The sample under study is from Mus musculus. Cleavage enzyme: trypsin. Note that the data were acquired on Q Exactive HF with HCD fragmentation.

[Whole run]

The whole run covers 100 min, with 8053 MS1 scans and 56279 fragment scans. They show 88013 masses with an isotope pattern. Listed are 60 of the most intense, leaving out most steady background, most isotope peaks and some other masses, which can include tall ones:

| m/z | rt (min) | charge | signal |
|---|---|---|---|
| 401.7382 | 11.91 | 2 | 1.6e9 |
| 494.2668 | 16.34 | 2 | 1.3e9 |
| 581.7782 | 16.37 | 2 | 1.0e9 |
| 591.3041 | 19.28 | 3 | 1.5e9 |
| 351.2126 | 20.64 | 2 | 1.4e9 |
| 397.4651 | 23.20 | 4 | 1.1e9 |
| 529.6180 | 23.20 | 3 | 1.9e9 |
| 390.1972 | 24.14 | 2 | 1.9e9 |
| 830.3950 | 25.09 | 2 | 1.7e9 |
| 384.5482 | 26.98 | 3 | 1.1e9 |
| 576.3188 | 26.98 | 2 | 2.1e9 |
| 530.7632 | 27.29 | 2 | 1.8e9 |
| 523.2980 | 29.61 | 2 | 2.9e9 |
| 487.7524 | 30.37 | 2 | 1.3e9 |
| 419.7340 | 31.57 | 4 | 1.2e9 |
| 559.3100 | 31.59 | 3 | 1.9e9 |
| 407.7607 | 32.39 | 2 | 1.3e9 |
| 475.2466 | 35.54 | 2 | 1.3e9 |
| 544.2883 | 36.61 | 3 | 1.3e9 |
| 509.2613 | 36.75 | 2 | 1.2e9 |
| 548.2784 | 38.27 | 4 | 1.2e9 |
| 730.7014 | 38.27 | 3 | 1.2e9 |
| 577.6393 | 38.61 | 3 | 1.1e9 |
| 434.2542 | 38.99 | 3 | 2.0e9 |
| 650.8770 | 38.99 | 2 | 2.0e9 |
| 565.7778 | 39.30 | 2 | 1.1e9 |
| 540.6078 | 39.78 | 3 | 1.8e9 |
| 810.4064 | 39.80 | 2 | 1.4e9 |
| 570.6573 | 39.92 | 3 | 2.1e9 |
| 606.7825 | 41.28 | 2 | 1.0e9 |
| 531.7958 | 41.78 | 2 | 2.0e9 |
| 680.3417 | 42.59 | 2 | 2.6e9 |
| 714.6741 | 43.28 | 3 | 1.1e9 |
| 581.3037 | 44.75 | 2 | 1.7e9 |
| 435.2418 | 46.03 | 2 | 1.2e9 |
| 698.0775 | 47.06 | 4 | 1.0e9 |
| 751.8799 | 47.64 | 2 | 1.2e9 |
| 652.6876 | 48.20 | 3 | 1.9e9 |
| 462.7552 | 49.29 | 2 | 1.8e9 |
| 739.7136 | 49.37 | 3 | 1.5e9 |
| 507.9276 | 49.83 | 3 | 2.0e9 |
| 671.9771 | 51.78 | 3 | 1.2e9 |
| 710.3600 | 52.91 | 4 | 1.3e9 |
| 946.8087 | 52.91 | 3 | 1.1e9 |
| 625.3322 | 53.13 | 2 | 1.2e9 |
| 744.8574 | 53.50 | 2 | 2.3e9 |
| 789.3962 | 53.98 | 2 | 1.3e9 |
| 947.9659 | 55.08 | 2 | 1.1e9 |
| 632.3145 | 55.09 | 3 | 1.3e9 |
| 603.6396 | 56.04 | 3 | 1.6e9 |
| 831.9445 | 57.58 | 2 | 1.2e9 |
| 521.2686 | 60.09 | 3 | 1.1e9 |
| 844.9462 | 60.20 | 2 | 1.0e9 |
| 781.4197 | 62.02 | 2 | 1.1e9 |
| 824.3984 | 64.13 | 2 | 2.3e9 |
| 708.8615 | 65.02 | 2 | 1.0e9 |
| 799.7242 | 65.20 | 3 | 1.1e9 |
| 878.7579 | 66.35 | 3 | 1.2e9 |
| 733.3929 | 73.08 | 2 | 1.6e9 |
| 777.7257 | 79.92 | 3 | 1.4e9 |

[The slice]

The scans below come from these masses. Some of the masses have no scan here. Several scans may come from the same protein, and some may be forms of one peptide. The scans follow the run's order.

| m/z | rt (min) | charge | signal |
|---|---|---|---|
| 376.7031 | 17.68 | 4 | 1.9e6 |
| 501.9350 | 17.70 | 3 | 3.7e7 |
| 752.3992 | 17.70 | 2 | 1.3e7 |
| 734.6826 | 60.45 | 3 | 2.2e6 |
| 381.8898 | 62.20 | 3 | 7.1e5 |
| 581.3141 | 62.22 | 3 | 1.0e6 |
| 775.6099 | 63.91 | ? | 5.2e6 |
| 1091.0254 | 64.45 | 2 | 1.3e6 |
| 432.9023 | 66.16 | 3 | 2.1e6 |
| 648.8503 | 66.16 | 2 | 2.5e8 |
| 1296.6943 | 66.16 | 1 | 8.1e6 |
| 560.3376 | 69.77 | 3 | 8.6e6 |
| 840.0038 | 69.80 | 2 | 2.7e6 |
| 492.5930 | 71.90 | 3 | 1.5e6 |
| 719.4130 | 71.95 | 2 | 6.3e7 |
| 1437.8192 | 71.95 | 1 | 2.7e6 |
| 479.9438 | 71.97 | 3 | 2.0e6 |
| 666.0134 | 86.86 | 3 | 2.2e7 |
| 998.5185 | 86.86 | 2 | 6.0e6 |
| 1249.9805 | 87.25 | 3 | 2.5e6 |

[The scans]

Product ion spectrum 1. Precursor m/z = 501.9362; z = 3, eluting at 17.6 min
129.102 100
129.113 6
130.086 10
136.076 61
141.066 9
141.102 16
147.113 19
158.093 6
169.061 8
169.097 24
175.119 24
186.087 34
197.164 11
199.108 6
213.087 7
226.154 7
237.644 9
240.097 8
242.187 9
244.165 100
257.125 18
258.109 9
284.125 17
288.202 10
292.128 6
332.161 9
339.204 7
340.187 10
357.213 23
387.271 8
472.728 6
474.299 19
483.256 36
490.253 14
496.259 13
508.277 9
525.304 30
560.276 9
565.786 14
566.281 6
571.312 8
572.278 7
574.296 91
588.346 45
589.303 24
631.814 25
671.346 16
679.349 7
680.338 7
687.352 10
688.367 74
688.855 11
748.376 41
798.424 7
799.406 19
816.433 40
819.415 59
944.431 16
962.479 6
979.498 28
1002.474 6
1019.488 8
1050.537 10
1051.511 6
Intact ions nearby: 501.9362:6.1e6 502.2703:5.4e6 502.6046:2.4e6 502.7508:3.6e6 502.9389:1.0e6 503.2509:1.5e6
ID: KLDPAYQVDRGNK
P(correct): 0.99
Next best: none close
Source protein: Myosin-binding protein C, fast-type (Mybpc2, Q5XKE0)
Assignments: 147.113: y(1)+, 237.644: y(4)++, 589.303: y(5)+, 979.498: y(8)+, 490.253: y(8)++, 1050.537: y(9)+, 574.296: y(10)++, 631.814: y(11)++, 242.187: b(2)+, 357.213: b(3)+, 525.304: b(5)+, 688.367: b(6)+, 816.433: b(7)+, 679.349: b(12)++, 129.102: y(1)-H2O+, 130.086: y(1)-NH3+, 572.278: y(5)-NH3+, 962.479: y(8)-NH3+, 565.786: y(10)-NH3++, 339.204: b(3)-H2O+, 340.187: b(3)-NH3+, 508.277: b(5)-NH3+, 671.346: b(6)-NH3+, 798.424: b(7)-H2O+, 799.406: b(7)-NH3+, 496.259: precursor-NH3+++, 141.102: int. PA-CO, 169.097: int. PA, 213.087: int. DP, 284.125: int. DPA, 292.128: int. YQ, 332.161: int. PAY, 129.113: imm. R, 136.076: imm. Y
Looks chimeric with: ANAC(+57.02)NSVIR/2 at m/z 502.75, with 175.119: y(1)+, 186.087: b(2)+, 257.125: b(3)+, 288.202: y(2)+, 387.271: y(3)+, 588.346: y(5)+, 748.376: y(6)+, 819.415: y(7)+

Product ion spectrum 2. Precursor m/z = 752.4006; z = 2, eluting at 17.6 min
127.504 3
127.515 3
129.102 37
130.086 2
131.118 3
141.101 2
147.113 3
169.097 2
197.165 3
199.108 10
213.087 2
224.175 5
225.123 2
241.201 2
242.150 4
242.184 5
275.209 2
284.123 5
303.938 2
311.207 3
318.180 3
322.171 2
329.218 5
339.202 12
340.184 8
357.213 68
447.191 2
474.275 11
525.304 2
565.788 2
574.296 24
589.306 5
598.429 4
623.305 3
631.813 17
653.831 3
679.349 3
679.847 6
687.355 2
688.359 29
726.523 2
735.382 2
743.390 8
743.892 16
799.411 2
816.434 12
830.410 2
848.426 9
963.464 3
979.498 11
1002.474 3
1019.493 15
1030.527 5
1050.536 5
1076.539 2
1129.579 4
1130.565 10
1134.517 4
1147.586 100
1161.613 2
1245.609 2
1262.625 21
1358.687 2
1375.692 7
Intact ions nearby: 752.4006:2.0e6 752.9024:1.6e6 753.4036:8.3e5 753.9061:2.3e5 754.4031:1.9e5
The same neutral mass as scan 1, in a different charge state and at about the same time. Recurring here: scan 1's b(7)+, b(12)++, y(1)+, y(5)+, y(8)+, y(9)+, y(10)++ and y(11)++.
ID: KLDPAYQVDRGNK
P(correct): 0.99
Next best: none close
Source protein: Myosin-binding protein C, fast-type (Mybpc2, Q5XKE0)
Assignments: 147.113: y(1)+, 318.180: y(3)+, 474.275: y(4)+, 589.306: y(5)+, 979.498: y(8)+, 1050.536: y(9)+, 1147.586: y(10)+, 574.296: y(10)++, 1262.625: y(11)+, 631.813: y(11)++, 1375.692: y(12)+, 242.184: b(2)+, 357.213: b(3)+, 525.304: b(5)+, 688.359: b(6)+, 816.434: b(7)+, 1030.527: b(9)+, 679.349: b(12)++, 129.102: y(1)-H2O+, 130.086: y(1)-NH3+, 1129.579: y(10)-H2O+, 1130.565: y(10)-NH3+, 565.788: y(10)-NH3++, 1245.609: y(11)-NH3+, 623.305: y(11)-NH3++, 1358.687: y(12)-NH3+, 679.847: y(12)-NH3++, 224.175: b(2)-H2O+, 339.202: b(3)-H2O+, 340.184: b(3)-NH3+, 799.411: b(7)-NH3+, 329.218: a(3)+, 743.390: precursor-H2O++, 743.892: precursor-NH3++, 141.101: int. PA-CO, 169.097: int. PA, 213.087: int. DP, 284.123: int. DPA, 447.191: int. DPAY

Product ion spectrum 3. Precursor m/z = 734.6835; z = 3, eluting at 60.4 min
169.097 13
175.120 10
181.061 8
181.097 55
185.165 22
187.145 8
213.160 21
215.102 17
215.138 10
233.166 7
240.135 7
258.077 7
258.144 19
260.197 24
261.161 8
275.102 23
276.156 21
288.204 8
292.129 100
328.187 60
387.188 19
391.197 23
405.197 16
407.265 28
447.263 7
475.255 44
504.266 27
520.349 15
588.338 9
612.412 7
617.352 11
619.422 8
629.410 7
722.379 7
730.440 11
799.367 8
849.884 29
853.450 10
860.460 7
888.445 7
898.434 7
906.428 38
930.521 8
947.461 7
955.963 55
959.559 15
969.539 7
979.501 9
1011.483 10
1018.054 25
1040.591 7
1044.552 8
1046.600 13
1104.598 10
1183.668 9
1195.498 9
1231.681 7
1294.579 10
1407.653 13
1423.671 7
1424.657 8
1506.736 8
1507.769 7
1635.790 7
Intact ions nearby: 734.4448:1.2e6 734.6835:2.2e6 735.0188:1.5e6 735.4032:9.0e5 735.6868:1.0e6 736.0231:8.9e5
ID: YQVITNGGQC(+57.02)EAELIVEEK, carrying a sodium ion in place of a proton (+21.982 Da) at an undetermined site
P(correct): 0.90
Next best: none close
Source protein: Myosin-binding protein C, fast-type (Mybpc2, Q5XKE0)
Assignments: 276.156: y(2)+, 405.197: y(3)+, 504.266: y(4)+, 617.352: y(5)+, 730.440: y(6)+, 930.521: y(8)+, 799.367: y(14)++, 849.884: y(15)++, 906.428: y(16)++, 955.963: y(17)++, 292.129: b(2)+, 391.197: b(3)+, 258.144: y(2)-H2O+, 387.188: y(3)-H2O+, 1011.483: y(18)-NH3++, 275.102: b(2)-NH3+, 185.165: int. VI-CO, 187.145: int. IT-CO, 213.160: int. VI, 215.138: int. IT

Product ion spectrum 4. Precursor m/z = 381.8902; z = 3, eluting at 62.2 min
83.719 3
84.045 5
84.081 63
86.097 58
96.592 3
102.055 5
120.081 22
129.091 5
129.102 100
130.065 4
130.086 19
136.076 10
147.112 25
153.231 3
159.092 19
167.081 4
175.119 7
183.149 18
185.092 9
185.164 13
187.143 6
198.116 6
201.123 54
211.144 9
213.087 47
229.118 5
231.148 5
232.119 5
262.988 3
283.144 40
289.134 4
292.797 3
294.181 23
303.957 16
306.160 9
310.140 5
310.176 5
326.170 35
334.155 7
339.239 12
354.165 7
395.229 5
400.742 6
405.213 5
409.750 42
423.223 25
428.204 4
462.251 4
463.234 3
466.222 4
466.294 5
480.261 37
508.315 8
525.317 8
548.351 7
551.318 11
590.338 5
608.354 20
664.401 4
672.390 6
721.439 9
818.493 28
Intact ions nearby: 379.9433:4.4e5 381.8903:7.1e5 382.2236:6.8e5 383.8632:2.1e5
ID: PDLPLKWFK
P(correct): 0.99
Next best: none close
Source protein: Myosin-binding protein C, fast-type (Mybpc2, Q5XKE0)
Assignments: 147.112: y(1)+, 294.181: y(2)+, 480.261: y(3)+, 608.354: y(4)+, 721.439: y(5)+, 818.493: y(6)+, 409.750: y(6)++, 466.294: y(7)++, 213.087: b(2)+, 326.170: b(3)+, 423.223: b(4)+, 664.401: b(6)+, 129.102: y(1)-H2O+, 130.086: y(1)-NH3+, 462.251: y(3)-H2O+, 463.234: y(3)-NH3+, 232.119: y(3)-NH3++, 405.213: b(4)-H2O+, 185.092: a(2)+, 395.229: a(4)+, 183.149: int. LP-CO, 201.123: int. DL-CO, 211.144: int. LP, 229.118: int. DL, 306.160: int. WF-CO, 334.155: int. WF, 339.239: int. PLK, 525.317: int. PLKW, 672.390: int. PLKWF, 84.081: imm. K-NH3, 86.097: imm. L/I, 120.081: imm. F, 159.092: imm. W

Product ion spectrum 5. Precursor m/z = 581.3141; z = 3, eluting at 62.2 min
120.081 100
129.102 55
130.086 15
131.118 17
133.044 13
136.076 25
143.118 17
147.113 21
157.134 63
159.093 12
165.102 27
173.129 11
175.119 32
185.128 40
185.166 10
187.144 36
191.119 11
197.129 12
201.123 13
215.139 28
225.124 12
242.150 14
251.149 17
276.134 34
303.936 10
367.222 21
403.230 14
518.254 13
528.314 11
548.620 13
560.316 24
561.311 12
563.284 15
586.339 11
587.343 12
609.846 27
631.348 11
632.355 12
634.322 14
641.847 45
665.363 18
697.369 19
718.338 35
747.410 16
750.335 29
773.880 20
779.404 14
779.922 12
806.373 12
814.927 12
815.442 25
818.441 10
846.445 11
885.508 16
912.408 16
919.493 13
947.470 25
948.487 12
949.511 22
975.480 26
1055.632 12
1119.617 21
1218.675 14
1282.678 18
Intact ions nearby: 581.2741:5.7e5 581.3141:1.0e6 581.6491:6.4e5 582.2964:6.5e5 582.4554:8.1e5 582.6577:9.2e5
ID: IAFQYGITDLRGM(+15.99)LK
P(correct): 0.99
Next best: none close
Source protein: Myosin-binding protein C, fast-type (Mybpc2, Q5XKE0)
Assignments: 147.113: y(1)+, 367.222: y(6)++, 949.511: y(8)+, 1119.617: y(10)+, 560.316: y(10)++, 1282.678: y(11)+, 641.847: y(11)++, 779.404: y(13)++, 814.927: y(14)++, 185.128: b(2)+, 129.102: y(1)-H2O+, 130.086: y(1)-NH3+, 528.314: y(10)-CH4SO++, 1218.675: y(11)-CH4SO+, 609.846: y(11)-CH4SO++, 697.369: y(12)-NH3++, 747.410: y(13)-CH4SO++, 157.134: a(2)+, 120.081: imm. F, 136.076: imm. Y

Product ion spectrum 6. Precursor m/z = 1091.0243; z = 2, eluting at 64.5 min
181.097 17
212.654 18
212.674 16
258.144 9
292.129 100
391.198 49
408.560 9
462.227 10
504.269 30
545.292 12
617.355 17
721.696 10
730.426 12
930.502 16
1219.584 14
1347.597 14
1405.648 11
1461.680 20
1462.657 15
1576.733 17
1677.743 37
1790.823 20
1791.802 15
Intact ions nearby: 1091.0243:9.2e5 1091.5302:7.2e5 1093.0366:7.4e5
Relative to scan 3, this peptide measures about 20.99 Da lighter. The peaks in common include scan 3's b(2)+, b(3)+, y(4)+, y(5)+, y(6)+ and y(8)+.
ID: YQVITN(+0.98)GGQC(+57.02)EAELIVEEK
P(correct): 0.65
Next best: YQVITNGGQ(+0.98)C(+57.02)EAELIVEEK, 0.30
Source protein: Myosin-binding protein C, fast-type (Mybpc2, Q5XKE0)
Assignments (first sequence): 504.269: y(4)+, 617.355: y(5)+, 730.426: y(6)+, 930.502: y(8)+, 1219.584: y(10)+, 1461.680: y(13)+, 1576.733: y(14)+, 1677.743: y(15)+, 1790.823: y(16)+, 292.129: b(2)+, 391.198: b(3)+, 258.144: y(2)-H2O+

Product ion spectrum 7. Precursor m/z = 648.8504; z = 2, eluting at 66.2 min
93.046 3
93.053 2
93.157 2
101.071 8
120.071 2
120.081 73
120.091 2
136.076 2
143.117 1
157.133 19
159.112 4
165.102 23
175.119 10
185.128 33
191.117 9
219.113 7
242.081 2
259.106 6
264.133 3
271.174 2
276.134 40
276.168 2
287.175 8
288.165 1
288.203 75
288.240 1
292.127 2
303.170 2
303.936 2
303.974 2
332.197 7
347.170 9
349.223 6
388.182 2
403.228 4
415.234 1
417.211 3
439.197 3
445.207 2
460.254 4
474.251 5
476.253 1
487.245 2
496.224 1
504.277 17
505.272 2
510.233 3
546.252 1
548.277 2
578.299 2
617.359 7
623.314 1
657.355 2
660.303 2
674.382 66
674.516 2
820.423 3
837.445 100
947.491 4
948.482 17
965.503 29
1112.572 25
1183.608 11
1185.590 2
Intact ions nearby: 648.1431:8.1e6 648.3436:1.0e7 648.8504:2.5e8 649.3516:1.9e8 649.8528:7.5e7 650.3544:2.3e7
Relative to scan 5, the neutral mass is about 445.23 Da lighter. The peaks in common include scan 5's b(2)+. Shifted by that mass: that scan's y(8)+ to 504.277 (y(4)+ here), y(10)+ to 674.382 (y(6)+ here), y(11)+ to 837.445 (y(7)+ here).
ID: IAFQYGITDLR
P(correct): 0.99
Next best: none close
Source protein: Myosin-binding protein C, fast-type (Mybpc2, Q5XKE0)
Assignments: 175.119: y(1)+, 288.203: y(2)+, 403.228: y(3)+, 504.277: y(4)+, 617.359: y(5)+, 674.382: y(6)+, 837.445: y(7)+, 965.503: y(8)+, 1112.572: y(9)+, 1183.608: y(10)+, 185.128: b(2)+, 332.197: b(3)+, 460.254: b(4)+, 623.314: b(5)+, 271.174: y(2)-NH3+, 657.355: y(6)-NH3+, 820.423: y(7)-NH3+, 947.491: y(8)-H2O+, 948.482: y(8)-NH3+, 474.251: y(8)-H2O++, 548.277: y(9)-NH3++, 157.133: a(2)+, 191.117: int. AF-CO, 219.113: int. AF, 264.133: int. QY-CO, 276.134: int. FQ, 292.127: int. QY, 347.170: int. AFQ, 439.197: int. FQY, 510.233: int. AFQY, 101.071: imm. Q, 120.081: imm. F, 136.076: imm. Y

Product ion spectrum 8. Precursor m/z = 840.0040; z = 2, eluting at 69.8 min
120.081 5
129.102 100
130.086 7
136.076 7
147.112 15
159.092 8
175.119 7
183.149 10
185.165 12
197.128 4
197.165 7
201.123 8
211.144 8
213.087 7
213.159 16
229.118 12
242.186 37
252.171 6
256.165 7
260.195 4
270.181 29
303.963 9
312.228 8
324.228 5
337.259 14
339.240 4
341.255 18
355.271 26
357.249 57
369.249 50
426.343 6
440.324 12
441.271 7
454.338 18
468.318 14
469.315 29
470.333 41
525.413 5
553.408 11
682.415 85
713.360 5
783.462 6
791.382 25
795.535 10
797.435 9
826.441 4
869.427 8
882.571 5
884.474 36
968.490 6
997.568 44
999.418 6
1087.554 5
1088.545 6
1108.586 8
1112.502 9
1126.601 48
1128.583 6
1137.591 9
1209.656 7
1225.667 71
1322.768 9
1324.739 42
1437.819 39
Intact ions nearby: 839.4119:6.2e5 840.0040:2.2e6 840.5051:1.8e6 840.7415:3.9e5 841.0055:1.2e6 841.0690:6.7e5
ID: IKLVVEISDPDLPLK
P(correct): 0.99
Next best: none close
Source protein: Myosin-binding protein C, fast-type (Mybpc2, Q5XKE0)
Assignments: 147.112: y(1)+, 260.195: y(2)+, 357.249: y(3)+, 470.333: y(4)+, 682.415: y(6)+, 797.435: y(7)+, 884.474: y(8)+, 997.568: y(9)+, 1126.601: y(10)+, 1225.667: y(11)+, 1324.739: y(12)+, 1437.819: y(13)+, 783.462: y(14)++, 242.186: b(2)+, 355.271: b(3)+, 454.338: b(4)+, 553.408: b(5)+, 795.535: b(7)+, 882.571: b(8)+, 1209.656: b(11)+, 1322.768: b(12)+, 129.102: y(1)-H2O+, 130.086: y(1)-NH3+, 339.240: y(3)-H2O+, 1108.586: y(10)-H2O+, 337.259: b(3)-H2O+, 426.343: a(4)+, 525.413: a(5)+, 183.149: int. LP-CO, 185.165: int. LV-CO, 201.123: int. IS, 211.144: int. LP, 213.087: int. DP, 213.159: int. LV, 229.118: int. VE, 312.228: int. LVV, 324.228: int. LPL, 341.255: int. KLV, 440.324: int. KLVV, 441.271: int. LVVE

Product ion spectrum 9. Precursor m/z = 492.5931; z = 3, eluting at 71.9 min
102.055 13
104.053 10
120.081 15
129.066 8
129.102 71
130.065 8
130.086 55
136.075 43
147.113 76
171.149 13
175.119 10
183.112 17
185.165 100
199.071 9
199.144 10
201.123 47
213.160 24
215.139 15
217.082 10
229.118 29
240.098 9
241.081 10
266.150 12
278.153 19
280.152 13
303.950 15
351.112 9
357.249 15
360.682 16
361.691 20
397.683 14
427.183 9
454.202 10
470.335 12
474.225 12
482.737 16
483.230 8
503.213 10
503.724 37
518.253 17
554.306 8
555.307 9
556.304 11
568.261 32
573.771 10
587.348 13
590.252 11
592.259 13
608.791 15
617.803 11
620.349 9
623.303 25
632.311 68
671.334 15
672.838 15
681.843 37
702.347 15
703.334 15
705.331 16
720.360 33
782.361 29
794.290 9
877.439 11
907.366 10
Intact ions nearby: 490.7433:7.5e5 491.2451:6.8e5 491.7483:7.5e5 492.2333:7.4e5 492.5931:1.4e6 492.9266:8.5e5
Relative to scan 8, the neutral mass is about 203.24 Da lighter. Recurring here: scan 8's y(1)+, y(3)+ and y(4)+. Moved by the same mass, divided by the ion's charge: scan 8's y(14)++ to 681.843 (y(12)++ here).
ID: LVVEISDPDLPLK + a calcium ion in place of two protons (+37.947 Da) (site open)
P(correct): 0.90
Next best: none close
Source protein: Myosin-binding protein C, fast-type (Mybpc2, Q5XKE0)
Assignments: 147.113: y(1)+, 357.249: y(3)+, 470.335: y(4)+, 623.303: y(5)+, 720.360: y(6)+, 360.682: y(6)++, 518.253: y(9)++, 632.311: y(11)++, 681.843: y(12)++, 213.160: b(2)+, 129.102: y(1)-H2O+, 130.086: y(1)-NH3+, 702.347: y(6)-H2O+, 703.334: y(6)-NH3+, 573.771: y(10)-H2O++, 672.838: y(12)-H2O++, 185.165: a(2)+, 171.149: int. VV-CO, 183.112: int. IS-H2O, 199.144: int. VV, 201.123: int. IS, 229.118: int. VE, 102.055: imm. E

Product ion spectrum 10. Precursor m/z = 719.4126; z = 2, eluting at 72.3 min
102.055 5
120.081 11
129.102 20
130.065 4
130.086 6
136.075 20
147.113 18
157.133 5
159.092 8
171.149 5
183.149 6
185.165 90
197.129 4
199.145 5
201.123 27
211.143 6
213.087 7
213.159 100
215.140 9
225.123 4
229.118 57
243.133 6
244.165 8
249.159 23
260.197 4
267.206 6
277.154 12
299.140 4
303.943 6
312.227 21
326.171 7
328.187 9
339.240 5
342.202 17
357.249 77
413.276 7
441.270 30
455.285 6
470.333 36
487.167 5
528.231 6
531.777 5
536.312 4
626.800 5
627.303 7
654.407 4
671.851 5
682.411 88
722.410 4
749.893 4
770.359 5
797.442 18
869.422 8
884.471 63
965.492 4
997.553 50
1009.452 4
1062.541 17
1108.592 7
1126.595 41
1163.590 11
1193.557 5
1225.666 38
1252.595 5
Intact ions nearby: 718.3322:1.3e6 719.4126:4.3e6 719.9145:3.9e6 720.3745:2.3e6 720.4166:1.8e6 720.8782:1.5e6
Against scan 9, the neutral mass is about 37.95 Da lighter. Recurring here: scan 9's b(2)+, y(1)+, y(3)+ and y(4)+. Moved by the same mass: scan 9's y(6)+ to 682.411.
ID: LVVEISDPDLPLK
P(correct): 0.99
Next best: none close
Source protein: Myosin-binding protein C, fast-type (Mybpc2, Q5XKE0)
Assignments: 147.113: y(1)+, 260.197: y(2)+, 357.249: y(3)+, 470.333: y(4)+, 682.411: y(6)+, 797.442: y(7)+, 884.471: y(8)+, 997.553: y(9)+, 1126.595: y(10)+, 1225.666: y(11)+, 213.159: b(2)+, 312.227: b(3)+, 441.270: b(4)+, 129.102: y(1)-H2O+, 130.086: y(1)-NH3+, 339.240: y(3)-H2O+, 1108.592: y(10)-H2O+, 185.165: a(2)+, 413.276: a(4)+, 171.149: int. VV-CO, 183.149: int. LP-CO, 199.145: int. VV, 201.123: int. IS, 211.143: int. LP, 213.087: int. DP, 215.140: int. EI-CO, 225.123: int. EI-H2O, 229.118: int. VE, 243.133: int. EI, 326.171: int. PDL, 328.187: int. VVE, 342.202: int. VEI, 102.055: imm. E
Looks chimeric with: YITPDQLADLYK/2 at m/z 720.37, with 277.154: b(2)+, 722.410: y(6)+, 965.492: y(8)+, 1062.541: y(9)+, 1163.590: y(10)+

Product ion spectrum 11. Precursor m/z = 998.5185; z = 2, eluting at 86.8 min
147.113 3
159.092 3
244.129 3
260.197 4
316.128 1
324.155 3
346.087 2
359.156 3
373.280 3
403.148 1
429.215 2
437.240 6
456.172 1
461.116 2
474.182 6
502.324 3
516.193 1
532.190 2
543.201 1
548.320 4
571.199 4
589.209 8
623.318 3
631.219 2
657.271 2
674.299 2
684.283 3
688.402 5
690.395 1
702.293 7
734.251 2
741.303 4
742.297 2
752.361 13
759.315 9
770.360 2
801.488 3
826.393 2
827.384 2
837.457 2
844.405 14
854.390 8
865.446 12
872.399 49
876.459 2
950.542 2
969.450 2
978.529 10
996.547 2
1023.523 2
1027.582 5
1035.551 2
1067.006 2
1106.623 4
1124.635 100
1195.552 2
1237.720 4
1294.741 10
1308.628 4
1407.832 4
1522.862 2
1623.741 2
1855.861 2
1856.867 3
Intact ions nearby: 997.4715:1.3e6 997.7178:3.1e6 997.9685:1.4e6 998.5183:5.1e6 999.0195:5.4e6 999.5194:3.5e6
ID: KDDDDLGIPPEIWELLK
P(correct): 0.99
Next best: none close
Source protein: Myosin-binding protein C, fast-type (Mybpc2, Q5XKE0)
Assignments: 147.113: y(1)+, 260.197: y(2)+, 373.280: y(3)+, 502.324: y(4)+, 688.402: y(5)+, 801.488: y(6)+, 1027.582: y(8)+, 1124.635: y(9)+, 1237.720: y(10)+, 1294.741: y(11)+, 1407.832: y(12)+, 1522.862: y(13)+, 244.129: b(2)+, 359.156: b(3)+, 474.182: b(4)+, 589.209: b(5)+, 702.293: b(6)+, 759.315: b(7)+, 872.399: b(8)+, 969.450: b(9)+, 1195.552: b(11)+, 1308.628: b(12)+, 1623.741: b(14)+, 1106.623: y(9)-H2O+, 456.172: b(4)-H2O+, 571.199: b(5)-H2O+, 684.283: b(6)-H2O+, 741.303: b(7)-H2O+, 854.390: b(8)-H2O+, 674.299: a(6)+, 844.405: a(8)+, 316.128: int. WE, 324.155: int. PPE, 346.087: int. DDD, 429.215: int. EIW, 437.240: int. IPPE, 461.116: int. DDDD, 623.318: int. PPEIW, 752.361: int. PPEIWE, 159.092: imm. W

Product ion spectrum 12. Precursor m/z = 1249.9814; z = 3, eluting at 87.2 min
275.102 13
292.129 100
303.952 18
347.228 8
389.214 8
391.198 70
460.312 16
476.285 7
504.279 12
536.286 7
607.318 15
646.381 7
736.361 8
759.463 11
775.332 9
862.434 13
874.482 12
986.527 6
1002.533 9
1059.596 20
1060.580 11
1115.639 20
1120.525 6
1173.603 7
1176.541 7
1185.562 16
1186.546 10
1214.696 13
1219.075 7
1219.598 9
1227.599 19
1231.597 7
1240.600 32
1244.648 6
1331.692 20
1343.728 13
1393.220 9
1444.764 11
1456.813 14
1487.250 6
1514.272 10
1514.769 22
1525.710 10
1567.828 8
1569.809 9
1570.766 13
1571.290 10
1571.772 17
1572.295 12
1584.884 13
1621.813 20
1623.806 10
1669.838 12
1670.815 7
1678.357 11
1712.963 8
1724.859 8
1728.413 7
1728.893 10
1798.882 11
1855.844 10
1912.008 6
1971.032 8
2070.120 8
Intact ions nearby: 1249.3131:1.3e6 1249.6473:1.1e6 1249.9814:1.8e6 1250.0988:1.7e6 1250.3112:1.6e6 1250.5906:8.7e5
ID: YQVITNGGQC(+57.02)EAELIVEEKQLEVLQDIADLTVK picked at isotope +2
P(correct): 0.99
Next best: none close
Source protein: Myosin-binding protein C, fast-type (Mybpc2, Q5XKE0)
Assignments: 347.228: y(3)+, 460.312: y(4)+, 646.381: y(6)+, 759.463: y(7)+, 874.482: y(8)+, 1002.533: y(9)+, 1115.639: y(10)+, 1214.696: y(11)+, 1343.728: y(12)+, 1456.813: y(13)+, 1584.884: y(14)+, 1712.963: y(15)+, 1971.032: y(17)+, 2070.120: y(18)+, 1393.220: y(24)++, 1514.272: y(27)++, 1571.290: y(28)++, 1621.813: y(29)++, 1678.357: y(30)++, 292.129: b(2)+, 391.198: b(3)+, 504.279: b(4)+, 1567.828: y(14)-NH3+, 1669.838: y(30)-NH3++, 275.102: b(2)-NH3+, 476.285: a(4)+, 1514.769: y(27)++ isotope

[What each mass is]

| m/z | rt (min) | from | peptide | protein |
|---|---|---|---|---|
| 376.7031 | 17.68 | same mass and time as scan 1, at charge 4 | KLDPAYQVDRGNK | Mybpc2 |
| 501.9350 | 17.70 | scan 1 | KLDPAYQVDRGNK | Mybpc2 |
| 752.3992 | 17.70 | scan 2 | KLDPAYQVDRGNK | Mybpc2 |
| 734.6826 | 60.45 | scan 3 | YQVITNGGQC(+57.02)EAELIVEEK with a sodium ion in place of a proton (+21.982 Da) (unlocalised) | Mybpc2 |
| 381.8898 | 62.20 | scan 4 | PDLPLKWFK | Mybpc2 |
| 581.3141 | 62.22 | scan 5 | IAFQYGITDLRGM(+15.99)LK | Mybpc2 |
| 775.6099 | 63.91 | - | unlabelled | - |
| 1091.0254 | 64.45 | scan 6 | YQVITN(+0.98)GGQC(+57.02)EAELIVEEK (site uncertain) | Mybpc2 |
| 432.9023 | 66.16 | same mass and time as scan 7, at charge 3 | IAFQYGITDLR | Mybpc2 |
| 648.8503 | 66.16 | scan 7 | IAFQYGITDLR | Mybpc2 |
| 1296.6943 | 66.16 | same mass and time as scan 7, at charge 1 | IAFQYGITDLR | Mybpc2 |
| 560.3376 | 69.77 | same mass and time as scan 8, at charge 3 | IKLVVEISDPDLPLK | Mybpc2 |
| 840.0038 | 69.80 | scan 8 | IKLVVEISDPDLPLK | Mybpc2 |
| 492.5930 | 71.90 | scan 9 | LVVEISDPDLPLK plus a calcium ion in place of two protons (+37.947 Da), site not determined | Mybpc2 |
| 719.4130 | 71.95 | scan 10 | LVVEISDPDLPLK | Mybpc2 |
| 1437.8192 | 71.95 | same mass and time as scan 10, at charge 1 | LVVEISDPDLPLK | Mybpc2 |
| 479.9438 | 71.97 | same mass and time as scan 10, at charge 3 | LVVEISDPDLPLK | Mybpc2 |
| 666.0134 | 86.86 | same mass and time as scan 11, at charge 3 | KDDDDLGIPPEIWELLK | Mybpc2 |
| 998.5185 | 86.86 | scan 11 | KDDDDLGIPPEIWELLK | Mybpc2 |
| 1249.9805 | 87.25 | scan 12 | YQVITNGGQC(+57.02)EAELIVEEKQLEVLQDIADLTVK picked at isotope +2 | Mybpc2 |

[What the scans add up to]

- Scans 1, 2, 3, 4, 5, 6, 7, 8, 9, 10, 11 and 12: 9 peptides of Myosin-binding protein C, fast-type (Mybpc2, Q5XKE0). These scans cover residues 198-214, 224-238, 256-286 and 414-446 of its 1136 residues.